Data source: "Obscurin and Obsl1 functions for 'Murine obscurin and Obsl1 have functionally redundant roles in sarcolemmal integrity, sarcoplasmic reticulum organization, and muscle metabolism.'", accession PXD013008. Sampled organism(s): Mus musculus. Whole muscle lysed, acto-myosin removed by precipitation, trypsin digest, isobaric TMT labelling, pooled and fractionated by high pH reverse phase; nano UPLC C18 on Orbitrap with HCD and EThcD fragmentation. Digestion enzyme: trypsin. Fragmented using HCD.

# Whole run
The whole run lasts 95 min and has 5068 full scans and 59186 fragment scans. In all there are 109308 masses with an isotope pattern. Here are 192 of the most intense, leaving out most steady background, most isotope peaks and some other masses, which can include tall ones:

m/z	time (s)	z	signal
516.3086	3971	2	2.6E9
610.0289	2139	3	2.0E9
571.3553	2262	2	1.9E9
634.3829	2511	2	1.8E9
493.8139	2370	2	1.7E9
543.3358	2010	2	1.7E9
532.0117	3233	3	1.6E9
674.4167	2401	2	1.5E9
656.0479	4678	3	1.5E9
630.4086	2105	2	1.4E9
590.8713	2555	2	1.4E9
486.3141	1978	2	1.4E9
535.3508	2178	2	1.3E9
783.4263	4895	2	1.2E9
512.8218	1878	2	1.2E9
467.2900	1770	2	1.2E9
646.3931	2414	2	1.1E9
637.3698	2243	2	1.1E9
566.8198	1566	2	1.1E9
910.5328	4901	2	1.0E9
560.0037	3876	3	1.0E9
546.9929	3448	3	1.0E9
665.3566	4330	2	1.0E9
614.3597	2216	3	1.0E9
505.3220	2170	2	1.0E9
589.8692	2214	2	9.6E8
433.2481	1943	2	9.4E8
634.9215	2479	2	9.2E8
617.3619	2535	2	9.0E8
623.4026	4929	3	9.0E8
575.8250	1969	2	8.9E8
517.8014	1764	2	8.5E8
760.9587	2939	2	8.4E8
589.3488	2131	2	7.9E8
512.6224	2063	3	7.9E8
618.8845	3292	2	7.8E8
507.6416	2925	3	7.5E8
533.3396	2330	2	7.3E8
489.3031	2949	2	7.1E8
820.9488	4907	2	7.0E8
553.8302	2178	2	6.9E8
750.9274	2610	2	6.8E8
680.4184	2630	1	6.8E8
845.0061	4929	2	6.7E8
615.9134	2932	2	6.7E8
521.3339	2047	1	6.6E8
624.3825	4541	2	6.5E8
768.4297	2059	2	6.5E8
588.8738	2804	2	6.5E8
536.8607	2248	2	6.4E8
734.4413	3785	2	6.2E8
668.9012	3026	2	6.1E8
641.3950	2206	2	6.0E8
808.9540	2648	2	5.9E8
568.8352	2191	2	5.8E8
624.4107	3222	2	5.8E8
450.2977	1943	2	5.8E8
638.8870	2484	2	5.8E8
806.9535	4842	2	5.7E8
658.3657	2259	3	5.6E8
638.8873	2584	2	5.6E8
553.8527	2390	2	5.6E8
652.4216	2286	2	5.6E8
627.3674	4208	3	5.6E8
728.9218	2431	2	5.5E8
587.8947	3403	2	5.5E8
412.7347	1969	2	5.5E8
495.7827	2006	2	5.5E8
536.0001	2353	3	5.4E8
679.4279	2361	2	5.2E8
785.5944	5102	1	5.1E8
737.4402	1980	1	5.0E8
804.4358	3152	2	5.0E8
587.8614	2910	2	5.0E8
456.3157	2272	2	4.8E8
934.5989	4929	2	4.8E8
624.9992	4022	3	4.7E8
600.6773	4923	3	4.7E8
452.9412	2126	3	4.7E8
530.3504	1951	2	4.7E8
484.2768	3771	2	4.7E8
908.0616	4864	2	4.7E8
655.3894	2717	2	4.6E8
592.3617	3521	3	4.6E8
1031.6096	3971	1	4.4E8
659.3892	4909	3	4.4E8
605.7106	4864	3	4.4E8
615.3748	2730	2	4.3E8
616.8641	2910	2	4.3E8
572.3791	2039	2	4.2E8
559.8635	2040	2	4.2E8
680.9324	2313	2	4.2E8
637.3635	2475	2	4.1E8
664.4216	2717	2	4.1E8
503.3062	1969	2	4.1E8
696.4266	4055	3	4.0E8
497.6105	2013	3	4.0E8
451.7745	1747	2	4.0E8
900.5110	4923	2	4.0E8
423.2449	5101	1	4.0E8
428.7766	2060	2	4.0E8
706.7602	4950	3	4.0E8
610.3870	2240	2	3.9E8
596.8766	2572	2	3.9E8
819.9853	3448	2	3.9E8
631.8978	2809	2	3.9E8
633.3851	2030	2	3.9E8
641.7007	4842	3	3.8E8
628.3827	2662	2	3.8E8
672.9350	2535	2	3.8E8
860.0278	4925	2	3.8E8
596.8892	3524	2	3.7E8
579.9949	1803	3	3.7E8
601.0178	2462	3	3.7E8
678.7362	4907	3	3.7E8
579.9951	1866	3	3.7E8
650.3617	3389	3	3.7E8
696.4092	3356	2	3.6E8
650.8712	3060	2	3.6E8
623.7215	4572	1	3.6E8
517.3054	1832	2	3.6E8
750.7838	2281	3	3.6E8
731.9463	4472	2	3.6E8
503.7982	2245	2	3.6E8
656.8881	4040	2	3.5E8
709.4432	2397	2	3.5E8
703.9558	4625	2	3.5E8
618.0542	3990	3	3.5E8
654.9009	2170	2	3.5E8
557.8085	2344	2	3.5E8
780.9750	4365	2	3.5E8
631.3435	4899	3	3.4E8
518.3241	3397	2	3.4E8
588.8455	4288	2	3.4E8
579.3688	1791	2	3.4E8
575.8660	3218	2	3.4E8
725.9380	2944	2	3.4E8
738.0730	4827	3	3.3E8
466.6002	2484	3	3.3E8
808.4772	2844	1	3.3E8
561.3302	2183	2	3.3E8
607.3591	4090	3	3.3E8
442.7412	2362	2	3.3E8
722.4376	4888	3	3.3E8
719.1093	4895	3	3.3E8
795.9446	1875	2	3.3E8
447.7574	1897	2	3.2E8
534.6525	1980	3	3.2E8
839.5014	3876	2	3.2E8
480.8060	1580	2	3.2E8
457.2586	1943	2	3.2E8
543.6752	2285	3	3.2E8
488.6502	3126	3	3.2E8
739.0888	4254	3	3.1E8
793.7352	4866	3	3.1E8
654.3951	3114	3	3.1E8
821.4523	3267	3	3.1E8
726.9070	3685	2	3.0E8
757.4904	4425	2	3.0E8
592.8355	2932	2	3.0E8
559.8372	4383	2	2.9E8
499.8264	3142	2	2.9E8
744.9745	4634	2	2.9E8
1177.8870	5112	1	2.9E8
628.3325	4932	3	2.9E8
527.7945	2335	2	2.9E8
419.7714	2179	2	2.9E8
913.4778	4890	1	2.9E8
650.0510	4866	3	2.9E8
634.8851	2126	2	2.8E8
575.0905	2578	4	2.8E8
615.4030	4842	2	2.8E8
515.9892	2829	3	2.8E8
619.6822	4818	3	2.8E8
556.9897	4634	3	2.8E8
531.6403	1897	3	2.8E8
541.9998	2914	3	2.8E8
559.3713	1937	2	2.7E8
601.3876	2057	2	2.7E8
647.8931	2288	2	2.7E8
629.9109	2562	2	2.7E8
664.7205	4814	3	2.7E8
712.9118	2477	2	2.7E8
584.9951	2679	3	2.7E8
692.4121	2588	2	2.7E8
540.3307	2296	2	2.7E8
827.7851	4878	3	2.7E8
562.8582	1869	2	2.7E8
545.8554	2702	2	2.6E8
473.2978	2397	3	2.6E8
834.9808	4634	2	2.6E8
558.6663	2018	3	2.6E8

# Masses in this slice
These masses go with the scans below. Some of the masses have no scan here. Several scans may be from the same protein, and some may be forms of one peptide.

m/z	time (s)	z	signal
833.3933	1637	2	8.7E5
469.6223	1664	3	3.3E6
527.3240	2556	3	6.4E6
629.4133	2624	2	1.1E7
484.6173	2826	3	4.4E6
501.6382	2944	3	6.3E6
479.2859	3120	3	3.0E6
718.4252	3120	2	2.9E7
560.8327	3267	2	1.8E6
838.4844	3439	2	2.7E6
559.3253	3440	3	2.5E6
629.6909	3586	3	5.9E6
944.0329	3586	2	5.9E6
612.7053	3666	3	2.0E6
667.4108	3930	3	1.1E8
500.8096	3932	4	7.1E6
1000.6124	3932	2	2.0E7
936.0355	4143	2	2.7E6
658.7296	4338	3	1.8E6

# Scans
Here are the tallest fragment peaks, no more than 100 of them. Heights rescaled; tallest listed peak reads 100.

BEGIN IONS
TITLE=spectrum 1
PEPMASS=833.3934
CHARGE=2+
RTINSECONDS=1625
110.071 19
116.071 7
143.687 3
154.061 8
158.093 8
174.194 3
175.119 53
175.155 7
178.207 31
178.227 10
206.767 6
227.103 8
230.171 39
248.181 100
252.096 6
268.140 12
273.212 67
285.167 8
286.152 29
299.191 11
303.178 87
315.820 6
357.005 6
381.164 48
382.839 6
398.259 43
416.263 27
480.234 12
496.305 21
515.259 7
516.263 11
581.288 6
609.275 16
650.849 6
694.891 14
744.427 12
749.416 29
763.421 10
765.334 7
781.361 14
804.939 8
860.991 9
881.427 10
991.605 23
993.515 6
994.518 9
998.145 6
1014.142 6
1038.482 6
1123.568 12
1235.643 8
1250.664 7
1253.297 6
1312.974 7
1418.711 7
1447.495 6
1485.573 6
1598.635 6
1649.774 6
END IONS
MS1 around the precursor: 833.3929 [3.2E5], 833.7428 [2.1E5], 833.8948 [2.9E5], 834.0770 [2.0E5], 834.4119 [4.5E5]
Peak labels: y1 +R (175.12); y2 +Q (303.18); b1 +(tmt)-C(triox) (381.16); b2 +V (480.23); b3 +E (609.28); y1-NH3 (158.09); y2-H2O (285.17); y2-NH3 (286.15); y4-CH4SO (515.26); y6-CH4SO (781.36); y8-CH4SO (993.52); imm H (110.07); whole tag (230.17)
Sequence: (tmt)-C(triox)VELVHEEM(ox)QR
Assignment confidence: medium, 80%
Alternative assignments: (tmt)-C(triox)VELVH(ox)EEMQR [very low, 5%]
Localization is not certain.
From: Dynamin-1-like protein (Dnm1l, Q8K1M6)

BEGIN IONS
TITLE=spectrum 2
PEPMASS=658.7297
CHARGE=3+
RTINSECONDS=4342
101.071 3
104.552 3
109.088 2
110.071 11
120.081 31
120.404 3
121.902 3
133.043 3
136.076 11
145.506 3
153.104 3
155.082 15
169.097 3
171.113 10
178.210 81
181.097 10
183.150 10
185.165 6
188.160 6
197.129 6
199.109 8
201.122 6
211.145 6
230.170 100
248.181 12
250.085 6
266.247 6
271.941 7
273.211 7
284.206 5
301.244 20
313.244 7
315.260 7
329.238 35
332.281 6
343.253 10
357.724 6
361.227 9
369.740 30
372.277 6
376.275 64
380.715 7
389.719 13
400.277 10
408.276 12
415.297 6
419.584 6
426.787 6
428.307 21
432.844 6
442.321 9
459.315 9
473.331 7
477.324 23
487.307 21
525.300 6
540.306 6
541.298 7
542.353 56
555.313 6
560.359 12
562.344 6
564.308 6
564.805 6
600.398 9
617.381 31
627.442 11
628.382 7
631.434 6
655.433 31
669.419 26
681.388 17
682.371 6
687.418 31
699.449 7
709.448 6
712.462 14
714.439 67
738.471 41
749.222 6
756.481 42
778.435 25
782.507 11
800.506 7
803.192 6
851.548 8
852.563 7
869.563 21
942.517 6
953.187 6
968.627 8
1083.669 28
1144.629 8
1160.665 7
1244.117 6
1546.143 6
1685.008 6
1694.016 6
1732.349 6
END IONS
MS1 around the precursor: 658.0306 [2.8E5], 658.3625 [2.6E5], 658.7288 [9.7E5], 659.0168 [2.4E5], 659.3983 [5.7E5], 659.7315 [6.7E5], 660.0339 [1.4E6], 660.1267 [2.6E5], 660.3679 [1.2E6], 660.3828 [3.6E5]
Peak labels: y1 +K(tmt) (376.28); y2 +T (477.32); y4 +GM(ox) (681.39); y5 +P (778.44); y5++ (389.72); b1 +(tmt)-V (329.24); b2 +V (428.31); b3 +N (542.35); b4 +L (655.43); b5 +T (756.48); b6 +L (869.56); b7 +V (968.63); b8 +D (1083.67); y2-H2O (459.32); y3-CH4SO (560.36); y4-CH4SO (617.38); y5-CH4SO (714.44); y5-H2O++ (380.72); b5-H2O (738.47); b6-H2O (851.55); a1 (301.24); a4 (627.44); whole tag (230.17)
Sequence: (tmt)-VVNLTLVDLPGM(ox)TK(tmt)
Assignment confidence: fairly high, 95%
From: Dynamin-1-like protein (Dnm1l, Q8K1M6)

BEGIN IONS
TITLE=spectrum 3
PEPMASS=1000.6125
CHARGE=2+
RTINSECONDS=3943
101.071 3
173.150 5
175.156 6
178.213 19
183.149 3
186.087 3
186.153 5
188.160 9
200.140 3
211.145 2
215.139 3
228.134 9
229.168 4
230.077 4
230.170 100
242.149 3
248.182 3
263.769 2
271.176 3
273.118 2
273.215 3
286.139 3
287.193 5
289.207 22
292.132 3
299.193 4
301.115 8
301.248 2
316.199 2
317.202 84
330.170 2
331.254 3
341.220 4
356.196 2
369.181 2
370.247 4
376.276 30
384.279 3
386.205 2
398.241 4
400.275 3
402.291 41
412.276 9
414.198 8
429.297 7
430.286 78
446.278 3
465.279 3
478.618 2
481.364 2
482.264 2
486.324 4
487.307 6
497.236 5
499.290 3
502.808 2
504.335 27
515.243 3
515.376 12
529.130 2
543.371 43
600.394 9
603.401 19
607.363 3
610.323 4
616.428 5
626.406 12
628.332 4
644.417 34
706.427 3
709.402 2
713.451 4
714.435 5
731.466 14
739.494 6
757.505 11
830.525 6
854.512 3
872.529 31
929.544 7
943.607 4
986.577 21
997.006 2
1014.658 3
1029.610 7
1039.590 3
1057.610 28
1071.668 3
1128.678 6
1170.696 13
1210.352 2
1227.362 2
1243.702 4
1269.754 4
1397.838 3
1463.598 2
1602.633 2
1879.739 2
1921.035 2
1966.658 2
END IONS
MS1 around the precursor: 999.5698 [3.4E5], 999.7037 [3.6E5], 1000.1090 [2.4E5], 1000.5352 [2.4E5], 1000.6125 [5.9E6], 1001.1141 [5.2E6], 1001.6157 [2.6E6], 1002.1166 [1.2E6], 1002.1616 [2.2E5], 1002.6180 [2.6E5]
Peak labels: y1 +K(tmt) (376.28); y2 +Q (504.34); y3 +V (603.40); y4 +Q (731.47); y5 +V (830.53); y6 +L (943.61); y7 +A (1014.66); y8 +G (1071.67); y9 +G (1128.68); y10 +D (1243.70); b1 +(tmt)-S (317.20); b2 +I (430.29); b3 +I (543.37); b4 +T (644.42); b5 +L (757.51); b6 +D (872.53); b7 +G (929.54); b8 +G (986.58); b9 +A (1057.61); b10 +L (1170.70); b11 +V (1269.75); b12 +Q (1397.84); y2-H2O (486.32); y2-NH3 (487.31); y4-H2O (713.45); y4-NH3 (714.44); b2-H2O (412.28); b4-H2O (626.41); b5-H2O (739.49); b6-H2O (854.51); b9-H2O (1039.59); a1 (289.21); a2 (402.29); a3 (515.38); a4 (616.43); a9 (1029.61); int. GGA (186.09); int. VQ-CO (200.14); int. IT (215.14); int. VQ (228.13); int. DGG (230.08); int. GAL (242.15); int. LDG (286.14); int. DGGA (301.12); int. LVQ (341.22); imm Q (101.07); whole tag (230.17)
Sequence: (tmt)-SIITLDGGALVQVQK(tmt)
Assignment confidence: high, 99%
From: Fatty acid-binding protein, adipocyte (Fabp4, P04117)

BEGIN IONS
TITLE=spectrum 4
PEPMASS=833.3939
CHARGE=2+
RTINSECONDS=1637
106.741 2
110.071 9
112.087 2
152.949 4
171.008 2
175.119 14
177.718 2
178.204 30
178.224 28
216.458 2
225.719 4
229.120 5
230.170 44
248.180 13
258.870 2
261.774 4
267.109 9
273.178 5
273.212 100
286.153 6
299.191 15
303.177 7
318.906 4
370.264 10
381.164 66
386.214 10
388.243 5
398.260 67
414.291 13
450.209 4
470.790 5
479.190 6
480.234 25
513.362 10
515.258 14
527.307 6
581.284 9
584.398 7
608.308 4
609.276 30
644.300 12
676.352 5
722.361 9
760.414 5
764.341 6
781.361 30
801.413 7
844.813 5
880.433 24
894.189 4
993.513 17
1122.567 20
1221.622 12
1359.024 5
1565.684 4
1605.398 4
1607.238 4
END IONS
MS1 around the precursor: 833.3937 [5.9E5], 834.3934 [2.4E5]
Peak labels: y1 +R (175.12); y2 +Q (303.18); y3 +M(ox) (450.21); b1 +(tmt)-C(triox) (381.16); b2 +V (480.23); b3 +E (609.28); b4 +L (722.36); y2-NH3 (286.15); y3-CH4SO (386.21); y4-CH4SO (515.26); y5-CH4SO (644.30); y6-CH4SO (781.36); y7-CH4SO (880.43); y8-CH4SO (993.51); y10-CH4SO (1221.62); a3 (581.28); imm H (110.07); imm R-NH3 (112.09); whole tag (230.17)
Sequence: (tmt)-C(triox)VELVHEEM(ox)QR
Assignment confidence: fairly high, 90%
From: Dynamin-1-like protein (Dnm1l, Q8K1M6)

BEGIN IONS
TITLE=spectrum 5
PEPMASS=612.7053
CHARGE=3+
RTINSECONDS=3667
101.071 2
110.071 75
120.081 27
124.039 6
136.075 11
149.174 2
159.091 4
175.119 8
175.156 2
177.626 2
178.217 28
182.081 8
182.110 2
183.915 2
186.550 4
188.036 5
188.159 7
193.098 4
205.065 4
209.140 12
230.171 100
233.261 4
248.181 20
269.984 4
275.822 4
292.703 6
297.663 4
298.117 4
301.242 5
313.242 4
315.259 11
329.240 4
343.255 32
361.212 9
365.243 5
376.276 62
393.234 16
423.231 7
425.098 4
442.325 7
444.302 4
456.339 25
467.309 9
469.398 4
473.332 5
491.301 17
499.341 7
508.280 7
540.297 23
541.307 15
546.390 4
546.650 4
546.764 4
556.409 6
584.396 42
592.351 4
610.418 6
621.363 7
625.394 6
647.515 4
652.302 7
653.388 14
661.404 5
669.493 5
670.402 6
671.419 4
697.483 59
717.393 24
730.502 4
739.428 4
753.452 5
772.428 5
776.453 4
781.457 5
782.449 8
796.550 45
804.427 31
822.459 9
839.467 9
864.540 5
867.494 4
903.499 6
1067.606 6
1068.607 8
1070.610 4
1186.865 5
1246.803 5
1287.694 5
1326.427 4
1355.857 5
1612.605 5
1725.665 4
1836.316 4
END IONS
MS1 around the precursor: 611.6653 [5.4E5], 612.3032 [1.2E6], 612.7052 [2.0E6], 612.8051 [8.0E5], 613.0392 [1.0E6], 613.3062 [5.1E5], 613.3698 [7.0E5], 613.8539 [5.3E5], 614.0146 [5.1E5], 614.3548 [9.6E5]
Peak labels: y1 +K(tmt) (376.28); y2 +D (491.30); y4 +PE (717.39); y5 +S (804.43); y6 +V (903.50); b1 +(tmt)-I (343.26); b2 +L (456.34); b3 +Q (584.40); b4 +L (697.48); b5 +V (796.55); b6++ +H (467.31); a1 (315.26); a3 (556.41); imm Q (101.07); imm H (110.07); whole tag (230.17)
Sequence: (tmt)-ILQLVHVSPEDK(tmt)
Assignment confidence: high, 99%
From: Dynamin-1-like protein (Dnm1l, Q8K1M6)

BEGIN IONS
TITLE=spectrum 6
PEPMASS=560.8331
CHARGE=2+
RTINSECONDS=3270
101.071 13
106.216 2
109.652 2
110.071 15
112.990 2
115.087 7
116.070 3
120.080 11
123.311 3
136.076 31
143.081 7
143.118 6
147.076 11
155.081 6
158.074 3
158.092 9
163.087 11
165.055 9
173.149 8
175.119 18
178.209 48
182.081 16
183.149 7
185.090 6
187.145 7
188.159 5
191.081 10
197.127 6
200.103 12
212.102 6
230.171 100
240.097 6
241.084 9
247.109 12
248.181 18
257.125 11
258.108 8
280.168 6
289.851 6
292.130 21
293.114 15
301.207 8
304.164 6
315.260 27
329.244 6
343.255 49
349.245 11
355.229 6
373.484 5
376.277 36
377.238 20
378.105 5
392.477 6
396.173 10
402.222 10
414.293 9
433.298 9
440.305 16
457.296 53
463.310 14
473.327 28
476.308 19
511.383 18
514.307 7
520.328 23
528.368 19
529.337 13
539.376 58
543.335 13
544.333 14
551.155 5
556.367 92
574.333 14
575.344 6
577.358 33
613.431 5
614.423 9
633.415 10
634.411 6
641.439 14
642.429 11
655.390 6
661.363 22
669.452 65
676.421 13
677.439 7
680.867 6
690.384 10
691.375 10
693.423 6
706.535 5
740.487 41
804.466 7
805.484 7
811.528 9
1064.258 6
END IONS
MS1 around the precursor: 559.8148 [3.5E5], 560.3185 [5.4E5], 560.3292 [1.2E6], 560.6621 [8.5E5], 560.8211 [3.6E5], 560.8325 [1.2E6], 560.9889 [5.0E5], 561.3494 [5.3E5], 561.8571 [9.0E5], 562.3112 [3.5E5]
Peak labels: y1 +Y (182.08); b1 +(tmt)-I (343.26); b2 +N (457.30); b3 +V (556.37); b4 +L (669.45); b5 +A (740.49); b6 +A (811.53); y2-H2O (292.13); y2-NH3 (293.11); a1 (315.26); a3 (528.37); imm Q (101.07); imm Y (136.08); whole tag (230.17)
Sequence: (tmt)-INVLAAQY
Assignment confidence: high, 99%
From: Dynamin-1-like protein (Dnm1l, Q8K1M6)

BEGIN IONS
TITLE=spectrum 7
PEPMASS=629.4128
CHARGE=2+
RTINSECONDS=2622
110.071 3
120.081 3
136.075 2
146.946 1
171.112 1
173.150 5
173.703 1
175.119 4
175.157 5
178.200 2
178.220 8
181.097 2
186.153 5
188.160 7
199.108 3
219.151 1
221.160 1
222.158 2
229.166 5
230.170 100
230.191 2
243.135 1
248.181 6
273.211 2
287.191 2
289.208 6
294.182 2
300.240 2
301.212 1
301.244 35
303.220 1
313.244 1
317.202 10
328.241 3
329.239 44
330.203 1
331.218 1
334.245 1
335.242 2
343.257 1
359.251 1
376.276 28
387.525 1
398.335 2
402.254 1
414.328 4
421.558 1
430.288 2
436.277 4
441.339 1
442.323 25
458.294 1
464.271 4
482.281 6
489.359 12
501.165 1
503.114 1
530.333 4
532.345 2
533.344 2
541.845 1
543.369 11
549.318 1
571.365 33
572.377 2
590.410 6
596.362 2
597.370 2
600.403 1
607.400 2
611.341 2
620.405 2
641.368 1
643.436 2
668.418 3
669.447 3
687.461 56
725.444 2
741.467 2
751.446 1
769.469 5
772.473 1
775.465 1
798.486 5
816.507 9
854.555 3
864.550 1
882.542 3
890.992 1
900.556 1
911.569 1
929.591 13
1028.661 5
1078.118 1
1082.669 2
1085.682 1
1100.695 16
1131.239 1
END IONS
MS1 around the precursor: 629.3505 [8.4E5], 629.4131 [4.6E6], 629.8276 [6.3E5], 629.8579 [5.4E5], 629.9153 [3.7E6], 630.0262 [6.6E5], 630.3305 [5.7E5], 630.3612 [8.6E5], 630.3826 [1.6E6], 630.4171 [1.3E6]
Peak labels: y1 +K(tmt) (376.28); y2 +L (489.36); y3 +T (590.41); y4 +P (687.46); y5 +E (816.51); y6 +L (929.59); b1 +(tmt)-V (329.24); b2 +L (442.32); b3 +E (571.37); b4 +P (668.42); b5 +T (769.47); b6 +L (882.54); y1-NH3 (359.25); y4-H2O (669.45); y5-H2O (798.49); y6-H2O (911.57); a1 (301.24); a2 (414.33); a3 (543.37); a5 (741.47); a6 (854.56); p-H2O++ (620.41); int. PT-CO (171.11); int. PT-H2O (181.10); int. PT (199.11); int. LE (243.14); whole tag (230.17)
Sequence: (tmt)-VLEPTLK(tmt)
Assignment confidence: high, 99%
From: Vitamin D-binding protein (Gc, P21614)

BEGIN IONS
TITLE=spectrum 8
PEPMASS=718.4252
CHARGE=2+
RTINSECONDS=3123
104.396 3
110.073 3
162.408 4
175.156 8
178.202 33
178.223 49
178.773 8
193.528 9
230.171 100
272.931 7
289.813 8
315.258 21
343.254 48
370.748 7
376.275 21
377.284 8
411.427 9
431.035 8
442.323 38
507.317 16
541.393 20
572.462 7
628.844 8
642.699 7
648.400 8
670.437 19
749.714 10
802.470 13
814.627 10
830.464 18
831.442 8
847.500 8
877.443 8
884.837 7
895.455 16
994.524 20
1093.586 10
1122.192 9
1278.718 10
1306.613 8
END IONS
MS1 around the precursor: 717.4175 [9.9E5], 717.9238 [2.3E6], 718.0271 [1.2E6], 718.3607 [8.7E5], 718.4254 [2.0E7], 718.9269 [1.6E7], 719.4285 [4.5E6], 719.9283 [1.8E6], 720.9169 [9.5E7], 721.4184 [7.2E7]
Peak labels: y1 +K(tmt) (376.28); y2 +M (507.32); y5 +EC(cam)V (895.46); y6 +V (994.52); y7 +V (1093.59); b1 +(tmt)-L (343.25); b2 +V (442.32); b3 +V (541.39); b4 +E (670.44); b5 +C(cam) (830.46); y5-H2O (877.44); a1 (315.26); a5 (802.47); whole tag (230.17)
Sequence: (tmt)-LVVEC(cam)VMK(tmt)
Assignment confidence: high, 99%
From: Fatty acid-binding protein, adipocyte (Fabp4, P04117)

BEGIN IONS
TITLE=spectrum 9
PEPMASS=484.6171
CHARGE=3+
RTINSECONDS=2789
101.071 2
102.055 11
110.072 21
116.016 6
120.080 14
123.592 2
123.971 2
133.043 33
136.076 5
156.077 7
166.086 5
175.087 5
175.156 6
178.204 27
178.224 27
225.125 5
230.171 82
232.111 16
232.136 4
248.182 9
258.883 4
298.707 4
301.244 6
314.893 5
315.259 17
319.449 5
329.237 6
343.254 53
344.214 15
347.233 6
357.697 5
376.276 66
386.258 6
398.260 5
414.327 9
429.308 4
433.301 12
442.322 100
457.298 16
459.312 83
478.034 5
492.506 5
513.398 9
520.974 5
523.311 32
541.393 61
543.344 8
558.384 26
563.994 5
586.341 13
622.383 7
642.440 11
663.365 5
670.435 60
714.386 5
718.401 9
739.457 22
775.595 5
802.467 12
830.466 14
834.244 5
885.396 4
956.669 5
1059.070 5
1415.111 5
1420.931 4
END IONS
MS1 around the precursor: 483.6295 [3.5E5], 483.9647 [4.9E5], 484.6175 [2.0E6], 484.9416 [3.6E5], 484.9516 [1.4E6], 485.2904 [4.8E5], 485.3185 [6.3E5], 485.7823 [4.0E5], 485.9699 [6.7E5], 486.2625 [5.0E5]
Compared with scan 8, this peptide measures about 15.99 Da heavier. Shared peaks include scan 8's b1, b2, b3, b4, b5 and y1. Shifted by that mass: that scan's y2 to 523.31.
Peak labels: y1 +K(tmt) (376.28); y2 +M(ox) (523.31); y3 +V (622.38); b1 +(tmt)-L (343.25); b2 +V (442.32); b3 +V (541.39); b4 +E (670.44); b5 +C(cam) (830.47); y2-CH4SO (459.31); y3-CH4SO (558.38); a1 (315.26); a2 (414.33); a3 (513.40); a4 (642.44); a5 (802.47); imm E (102.06); imm C(cam) (133.04); whole tag (230.17)
Sequence: (tmt)-LVVEC(cam)VM(ox)K(tmt)
Assignment confidence: high, 99%
From: Fatty acid-binding protein, adipocyte (Fabp4, P04117)

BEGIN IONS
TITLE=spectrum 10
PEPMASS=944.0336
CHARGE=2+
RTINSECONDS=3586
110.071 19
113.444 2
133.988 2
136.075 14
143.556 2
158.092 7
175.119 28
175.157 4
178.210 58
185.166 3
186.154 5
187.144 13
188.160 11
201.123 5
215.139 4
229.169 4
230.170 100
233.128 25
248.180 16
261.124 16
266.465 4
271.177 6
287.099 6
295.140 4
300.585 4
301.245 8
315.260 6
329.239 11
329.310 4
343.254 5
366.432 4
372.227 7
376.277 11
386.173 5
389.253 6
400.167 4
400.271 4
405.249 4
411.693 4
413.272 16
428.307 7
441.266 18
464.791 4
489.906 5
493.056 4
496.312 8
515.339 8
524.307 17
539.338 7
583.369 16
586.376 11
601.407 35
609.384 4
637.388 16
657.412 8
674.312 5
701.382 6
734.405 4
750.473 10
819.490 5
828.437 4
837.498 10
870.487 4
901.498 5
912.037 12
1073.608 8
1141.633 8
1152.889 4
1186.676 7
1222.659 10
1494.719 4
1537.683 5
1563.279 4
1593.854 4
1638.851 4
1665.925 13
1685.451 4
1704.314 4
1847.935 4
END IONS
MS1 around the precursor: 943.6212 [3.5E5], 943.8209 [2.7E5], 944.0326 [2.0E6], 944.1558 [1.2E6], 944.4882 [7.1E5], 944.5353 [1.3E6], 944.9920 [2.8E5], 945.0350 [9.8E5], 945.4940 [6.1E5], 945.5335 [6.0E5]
Peak labels: y1 +R (175.12); y3 +TI (389.25); y5 +LV (601.41); y10 (1073.61); y11 +I (1186.68); b2 +(tmt)-PN (441.27); b4 +M(ox)I (701.38); b6 +IS (901.50); y1-NH3 (158.09); y2-NH3 (271.18); y3-NH3 (372.23); b3-CH4SO (524.31); b4-CH4SO (637.39); b5-CH4SO (750.47); b6-CH4SO (837.50); b10-CH4SO (1222.66); a2 (413.27); p-CH4SO++ (912.04); whole tag (230.17)
Sequence: (tmt)-PNM(ox)IISVNGDLVTIR
Assignment confidence: high, 99%
From: Fatty acid-binding protein, adipocyte (Fabp4, P04117)

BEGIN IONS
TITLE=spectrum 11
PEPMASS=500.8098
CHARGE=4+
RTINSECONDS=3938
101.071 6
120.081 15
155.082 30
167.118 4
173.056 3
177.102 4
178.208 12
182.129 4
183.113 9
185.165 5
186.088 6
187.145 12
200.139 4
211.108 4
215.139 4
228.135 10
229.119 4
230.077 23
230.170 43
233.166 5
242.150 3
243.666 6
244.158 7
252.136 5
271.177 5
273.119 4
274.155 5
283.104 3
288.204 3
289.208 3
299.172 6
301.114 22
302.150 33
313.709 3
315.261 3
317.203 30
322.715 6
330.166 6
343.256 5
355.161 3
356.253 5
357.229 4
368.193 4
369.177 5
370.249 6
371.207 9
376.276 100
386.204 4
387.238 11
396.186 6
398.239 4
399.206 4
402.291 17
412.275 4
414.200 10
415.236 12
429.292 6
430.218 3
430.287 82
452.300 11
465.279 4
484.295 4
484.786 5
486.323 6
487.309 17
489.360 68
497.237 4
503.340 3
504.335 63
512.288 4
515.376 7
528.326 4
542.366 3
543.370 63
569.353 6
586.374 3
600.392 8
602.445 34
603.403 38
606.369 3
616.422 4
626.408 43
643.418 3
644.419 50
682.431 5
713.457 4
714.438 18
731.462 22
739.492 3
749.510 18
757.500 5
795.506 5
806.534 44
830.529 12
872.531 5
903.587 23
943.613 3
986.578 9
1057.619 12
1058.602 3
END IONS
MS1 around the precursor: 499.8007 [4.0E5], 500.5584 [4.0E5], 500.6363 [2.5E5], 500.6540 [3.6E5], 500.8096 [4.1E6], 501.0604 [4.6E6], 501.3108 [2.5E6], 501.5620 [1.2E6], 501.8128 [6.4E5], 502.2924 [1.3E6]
Same neutral mass as scan 3, in a different charge state and at about the same time. Shared peaks include that scan's b8, b9, y1, y2, y3, y4, y5 and y6.
Peak labels: y1 +K(tmt) (376.28); y2 +Q (504.34); y3 +V (603.40); y4 +Q (731.46); y5 +V (830.53); y6 +L (943.61); b1 +(tmt)-S (317.20); b2 +I (430.29); b3 +I (543.37); b4 +T (644.42); b5 +L (757.50); b6 +D (872.53); b8 +GG (986.58); b9 +A (1057.62); y2-H2O (486.32); y2-NH3 (487.31); y2-NH3++ (244.16); y3-NH3 (586.37); y4-NH3 (714.44); b2-H2O (412.28); b4-H2O (626.41); b5-H2O (739.49); a1 (289.21); a2 (402.29); a3 (515.38); a4 (616.42); int. DG (173.06); int. GGA (186.09); int. IT-CO (187.15); int. VQ-CO (200.14); int. IT (215.14); int. VQ (228.14); int. LD (229.12); int. DGG (230.08); int. GAL (242.15); int. GGAL (299.17); int. DGGA (301.11); int. TLD (330.17); imm Q (101.07); whole tag (230.17)
Sequence: (tmt)-SIITLDGGALVQVQK(tmt)
Assignment confidence: high, 99%
From: Fatty acid-binding protein, adipocyte (Fabp4, P04117)

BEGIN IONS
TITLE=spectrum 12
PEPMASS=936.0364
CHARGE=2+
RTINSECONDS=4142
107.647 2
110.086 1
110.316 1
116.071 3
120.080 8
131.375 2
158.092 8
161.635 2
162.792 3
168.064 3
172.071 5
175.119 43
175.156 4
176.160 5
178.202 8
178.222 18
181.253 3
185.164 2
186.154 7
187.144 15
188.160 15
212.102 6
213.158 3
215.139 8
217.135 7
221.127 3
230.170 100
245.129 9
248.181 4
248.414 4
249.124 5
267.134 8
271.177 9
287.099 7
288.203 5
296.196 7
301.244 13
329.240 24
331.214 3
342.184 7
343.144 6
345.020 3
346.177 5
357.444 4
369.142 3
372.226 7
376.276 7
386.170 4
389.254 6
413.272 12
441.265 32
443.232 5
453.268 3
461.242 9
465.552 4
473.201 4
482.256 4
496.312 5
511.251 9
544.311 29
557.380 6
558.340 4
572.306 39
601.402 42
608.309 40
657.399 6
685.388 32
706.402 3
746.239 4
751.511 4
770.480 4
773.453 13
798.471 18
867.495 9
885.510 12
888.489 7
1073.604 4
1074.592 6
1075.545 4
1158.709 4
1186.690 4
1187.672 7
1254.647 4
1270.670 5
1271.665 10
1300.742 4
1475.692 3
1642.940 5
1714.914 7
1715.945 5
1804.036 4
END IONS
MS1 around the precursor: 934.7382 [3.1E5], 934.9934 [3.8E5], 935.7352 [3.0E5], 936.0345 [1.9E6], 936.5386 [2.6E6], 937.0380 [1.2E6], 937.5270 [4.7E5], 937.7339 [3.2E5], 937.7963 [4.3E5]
Compared with scan 10, the neutral mass is about 15.99 Da lighter. Shared peaks include that scan's b2, y1, y3, y5, y10 and y11. Moved by the same mass: that scan's b4 to 685.39, b6 to 885.51.
Peak labels: y1 +R (175.12); y2 +I (288.20); y3 +T (389.25); y5 +LV (601.40); y7 +GD (773.45); y10 +SVN (1073.60); y11 +I (1186.69); b2 +(tmt)-PN (441.27); b3 +M (572.31); b4 +I (685.39); b5 +I (798.47); b6 +S (885.51); b10 (1270.67); y1-NH3 (158.09); y2-NH3 (271.18); y3-NH3 (372.23); b6-H2O (867.50); a2 (413.27); a3 (544.31); a4 (657.40); a5 (770.48); int. NGD (287.10); int. VNGD (386.17); whole tag (230.17)
Sequence: (tmt)-PNMIISVNGDLVTIR
Assignment confidence: high, 99%
From: Fatty acid-binding protein, adipocyte (Fabp4, P04117)

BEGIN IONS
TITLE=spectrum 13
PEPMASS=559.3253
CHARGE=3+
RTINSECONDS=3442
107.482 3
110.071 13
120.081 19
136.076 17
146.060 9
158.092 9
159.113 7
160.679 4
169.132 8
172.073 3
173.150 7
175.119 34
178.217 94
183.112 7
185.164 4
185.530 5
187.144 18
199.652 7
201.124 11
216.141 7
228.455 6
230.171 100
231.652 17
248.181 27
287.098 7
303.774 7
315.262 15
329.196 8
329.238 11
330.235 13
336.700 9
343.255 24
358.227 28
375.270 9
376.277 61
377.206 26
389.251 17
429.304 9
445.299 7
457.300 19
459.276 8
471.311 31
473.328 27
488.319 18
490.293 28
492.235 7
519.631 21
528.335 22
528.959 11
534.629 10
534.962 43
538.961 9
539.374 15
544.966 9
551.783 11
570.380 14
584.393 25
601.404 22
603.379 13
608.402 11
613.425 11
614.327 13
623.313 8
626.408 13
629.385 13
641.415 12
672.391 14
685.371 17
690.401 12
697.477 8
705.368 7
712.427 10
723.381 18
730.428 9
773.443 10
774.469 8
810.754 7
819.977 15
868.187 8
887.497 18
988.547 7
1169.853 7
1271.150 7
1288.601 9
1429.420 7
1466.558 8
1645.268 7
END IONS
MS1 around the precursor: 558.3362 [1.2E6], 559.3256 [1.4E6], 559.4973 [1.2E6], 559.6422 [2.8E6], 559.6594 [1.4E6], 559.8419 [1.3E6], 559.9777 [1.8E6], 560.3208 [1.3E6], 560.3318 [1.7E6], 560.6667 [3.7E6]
Relative to scan 10, the neutral mass is about 211.10 Da lighter. Recurring here: that scan's y1, y3 and y5. Moved by the same mass: scan 10's b4 to 490.29 (b2 here), b6 to 690.40 (b4 here).
Peak labels: y1 +R (175.12); y3 +TI (389.25); y4 +V (488.32); y5 +L (601.40); y8 +NGD (887.50); b1 +(tmt)-M(ox) (377.21); b2 +I (490.29); b3 +I (603.38); b4 +S (690.40); y1-NH3 (158.09); b3-CH4SO (539.37); b4-CH4SO (626.41); b4-H2O (672.39); whole tag (230.17)
Sequence: (tmt)-M(ox)IISVNGDLVTIR
Assignment confidence: high, 99%
From: Fatty acid-binding protein, adipocyte (Fabp4, P04117)

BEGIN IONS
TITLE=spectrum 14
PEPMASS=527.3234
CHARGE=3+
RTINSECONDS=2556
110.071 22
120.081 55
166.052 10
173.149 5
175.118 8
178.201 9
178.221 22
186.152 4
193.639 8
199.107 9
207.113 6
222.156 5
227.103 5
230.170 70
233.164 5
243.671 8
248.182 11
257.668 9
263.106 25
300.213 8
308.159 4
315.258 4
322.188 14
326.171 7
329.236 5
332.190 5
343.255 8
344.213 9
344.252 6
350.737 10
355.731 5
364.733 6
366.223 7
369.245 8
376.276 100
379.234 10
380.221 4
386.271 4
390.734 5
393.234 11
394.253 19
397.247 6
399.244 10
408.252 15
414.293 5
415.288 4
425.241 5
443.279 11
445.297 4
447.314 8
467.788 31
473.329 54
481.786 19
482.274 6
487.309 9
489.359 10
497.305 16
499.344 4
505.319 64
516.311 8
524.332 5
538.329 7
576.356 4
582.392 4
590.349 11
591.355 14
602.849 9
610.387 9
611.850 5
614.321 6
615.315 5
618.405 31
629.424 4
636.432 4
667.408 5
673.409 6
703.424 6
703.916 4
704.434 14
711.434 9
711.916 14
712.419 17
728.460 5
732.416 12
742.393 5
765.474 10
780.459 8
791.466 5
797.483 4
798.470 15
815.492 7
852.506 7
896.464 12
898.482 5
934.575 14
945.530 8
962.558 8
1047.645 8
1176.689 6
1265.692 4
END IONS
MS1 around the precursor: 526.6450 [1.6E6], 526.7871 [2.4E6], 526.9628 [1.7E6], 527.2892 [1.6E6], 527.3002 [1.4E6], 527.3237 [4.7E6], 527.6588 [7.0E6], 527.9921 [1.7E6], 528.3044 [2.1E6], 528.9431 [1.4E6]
Peak labels: y1 +K(tmt) (376.28); y2 +E (505.32); y3 +I (618.41); y4 +F (765.47); y5 +S (852.51); b1 +(tmt)-R (386.27); b1++ (193.64); b2++ +Q (257.67); b4 +LT (728.46); b4++ (364.73); b5 +S (815.49); b5++ (408.25); b6 +F (962.56); b6++ (481.79); b7++ +I (538.33); b8++ +E (602.85); y2-H2O (487.31); y8-H2O (1176.69); b2-NH3 (497.31); b3-NH3 (610.39); b4-NH3 (711.43); b4-H2O++ (355.73); b5-H2O (797.48); b5-NH3 (798.47); b5-H2O++ (399.24); b6-NH3 (945.53); imm F (120.08); whole tag (230.17)
Sequence: (tmt)-RQLTSFIEK(tmt)
Assignment confidence: high, 99%
From: Vitamin D-binding protein (Gc, P21614)

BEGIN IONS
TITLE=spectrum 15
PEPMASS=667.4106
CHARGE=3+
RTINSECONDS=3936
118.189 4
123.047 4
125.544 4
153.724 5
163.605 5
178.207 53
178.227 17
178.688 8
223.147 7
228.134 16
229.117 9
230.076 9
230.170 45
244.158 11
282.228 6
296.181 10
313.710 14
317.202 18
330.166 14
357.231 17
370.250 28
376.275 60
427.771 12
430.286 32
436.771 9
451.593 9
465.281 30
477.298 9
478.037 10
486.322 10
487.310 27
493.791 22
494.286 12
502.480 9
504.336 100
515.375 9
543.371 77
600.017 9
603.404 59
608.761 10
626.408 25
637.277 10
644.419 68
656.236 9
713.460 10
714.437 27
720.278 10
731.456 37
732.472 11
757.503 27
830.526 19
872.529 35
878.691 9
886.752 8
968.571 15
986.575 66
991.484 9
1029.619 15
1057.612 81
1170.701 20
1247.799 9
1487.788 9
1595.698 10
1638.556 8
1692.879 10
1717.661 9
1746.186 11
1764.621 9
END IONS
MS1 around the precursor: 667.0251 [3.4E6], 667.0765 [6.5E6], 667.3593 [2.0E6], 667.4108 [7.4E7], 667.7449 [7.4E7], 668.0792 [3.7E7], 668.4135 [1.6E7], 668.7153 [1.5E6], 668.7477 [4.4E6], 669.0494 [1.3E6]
Same neutral mass as scan 11, at another charge and at about the same time. Recurring here: that scan's b6, b8, b9, y1, y2, y3, y4 and y5.
Peak labels: y1 +K(tmt) (376.28); y2 +Q (504.34); y3 +V (603.40); y4 +Q (731.46); y5 +V (830.53); b1 +(tmt)-S (317.20); b2 +I (430.29); b3 +I (543.37); b4 +T (644.42); b5 +L (757.50); b6 +D (872.53); b8 +GG (986.58); b9 +A (1057.61); b10 +L (1170.70); y2-H2O (486.32); y2-NH3 (487.31); y2-NH3++ (244.16); y4-NH3 (714.44); b4-H2O (626.41); b8-H2O (968.57); a3 (515.38); a9 (1029.62); int. VQ (228.13); int. LD (229.12); int. DGG (230.08); int. TLD (330.17); whole tag (230.17)
Sequence: (tmt)-SIITLDGGALVQVQK(tmt)
Assignment confidence: high, 99%
From: Fatty acid-binding protein, adipocyte (Fabp4, P04117)

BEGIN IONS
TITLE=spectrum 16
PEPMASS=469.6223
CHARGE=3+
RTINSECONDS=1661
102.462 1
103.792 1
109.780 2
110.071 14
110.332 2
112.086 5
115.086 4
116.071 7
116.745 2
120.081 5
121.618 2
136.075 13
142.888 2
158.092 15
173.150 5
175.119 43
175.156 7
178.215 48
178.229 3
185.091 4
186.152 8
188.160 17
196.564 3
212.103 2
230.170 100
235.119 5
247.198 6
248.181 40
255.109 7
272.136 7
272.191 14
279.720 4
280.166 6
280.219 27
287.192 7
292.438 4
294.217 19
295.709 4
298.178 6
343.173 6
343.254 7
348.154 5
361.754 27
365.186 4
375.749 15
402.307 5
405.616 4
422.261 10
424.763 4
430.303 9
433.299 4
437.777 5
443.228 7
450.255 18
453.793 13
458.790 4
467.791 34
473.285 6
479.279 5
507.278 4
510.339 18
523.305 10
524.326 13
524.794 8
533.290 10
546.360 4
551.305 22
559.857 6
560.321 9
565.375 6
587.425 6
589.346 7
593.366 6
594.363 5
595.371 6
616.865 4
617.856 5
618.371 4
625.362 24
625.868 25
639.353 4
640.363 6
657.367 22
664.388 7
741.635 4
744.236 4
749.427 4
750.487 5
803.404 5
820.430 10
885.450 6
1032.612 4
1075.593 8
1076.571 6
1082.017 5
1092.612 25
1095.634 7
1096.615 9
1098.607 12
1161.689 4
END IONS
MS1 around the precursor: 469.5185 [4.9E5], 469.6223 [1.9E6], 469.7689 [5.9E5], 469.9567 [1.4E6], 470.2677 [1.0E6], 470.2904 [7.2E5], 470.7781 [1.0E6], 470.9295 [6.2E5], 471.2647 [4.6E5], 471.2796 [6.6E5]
Peak labels: y1 +R (175.12); y4 +LAN (473.29); y5 +S (560.32); y6 +P (657.37); y7 +Y (820.43); b1 +(tmt)-K(tmt) (587.43); b1++ (294.22); b2 +Y (750.49); b2++ (375.75); b4++ +PS (467.79); b5++ +L (524.33); b6++ +A (559.86); b7++ +N (616.87); y1-NH3 (158.09); y2-NH3 (272.14); y3-NH3 (343.17); y6-H2O (639.35); y7-NH3 (803.40); b4-H2O++ (458.79); int. PSL-H2O (280.17); int. PSL (298.18); int. YPS (348.15); imm R-NH3 (112.09); imm Y (136.08); whole tag (230.17)
Sequence: (tmt)-K(tmt)YPSLANR
Assignment confidence: high, 99%
From: Dynamin-1-like protein (Dnm1l, Q8K1M6)

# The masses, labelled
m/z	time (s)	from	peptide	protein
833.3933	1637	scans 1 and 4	(tmt)-C(triox)VELVHEEM(ox)QR	Dnm1l
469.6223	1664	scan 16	(tmt)-K(tmt)YPSLANR	Dnm1l
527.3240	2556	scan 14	(tmt)-RQLTSFIEK(tmt)	Gc
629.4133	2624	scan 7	(tmt)-VLEPTLK(tmt)	Gc
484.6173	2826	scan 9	(tmt)-LVVEC(cam)VM(ox)K(tmt)	Fabp4
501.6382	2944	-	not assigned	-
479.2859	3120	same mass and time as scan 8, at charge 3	(tmt)-LVVEC(cam)VMK(tmt)	Fabp4
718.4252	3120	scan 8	(tmt)-LVVEC(cam)VMK(tmt)	Fabp4
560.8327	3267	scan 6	(tmt)-INVLAAQY	Dnm1l
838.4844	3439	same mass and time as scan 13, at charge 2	(tmt)-M(ox)IISVNGDLVTIR	Fabp4
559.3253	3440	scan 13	(tmt)-M(ox)IISVNGDLVTIR	Fabp4
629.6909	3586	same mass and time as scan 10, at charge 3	(tmt)-PNM(ox)IISVNGDLVTIR	Fabp4
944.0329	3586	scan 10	(tmt)-PNM(ox)IISVNGDLVTIR	Fabp4
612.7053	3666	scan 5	(tmt)-ILQLVHVSPEDK(tmt)	Dnm1l
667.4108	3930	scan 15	(tmt)-SIITLDGGALVQVQK(tmt)	Fabp4
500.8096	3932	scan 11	(tmt)-SIITLDGGALVQVQK(tmt)	Fabp4
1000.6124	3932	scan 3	(tmt)-SIITLDGGALVQVQK(tmt)	Fabp4
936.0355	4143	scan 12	(tmt)-PNMIISVNGDLVTIR	Fabp4
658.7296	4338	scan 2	(tmt)-VVNLTLVDLPGM(ox)TK(tmt)	Dnm1l

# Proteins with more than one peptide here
- Scans 1, 2, 4, 5, 6 and 16: 5 peptides of Dynamin-1-like protein (Dnm1l, Q8K1M6). These scans cover residues 64-75, 139-152, 272-279, 308-315 and 431-441 of its 736 residues.
- Scans 3, 8, 9, 10, 11, 12, 13 and 15: 4 peptides of Fatty acid-binding protein, adipocyte (Fabp4, P04117). These scans cover residues 39-53, 83-97 and 114-121 of its 132 residues.
- Scans 7 and 14: 2 peptides of Vitamin D-binding protein (Gc, P21614). These scans cover residues 364-370 and 394-402 of its 476 residues.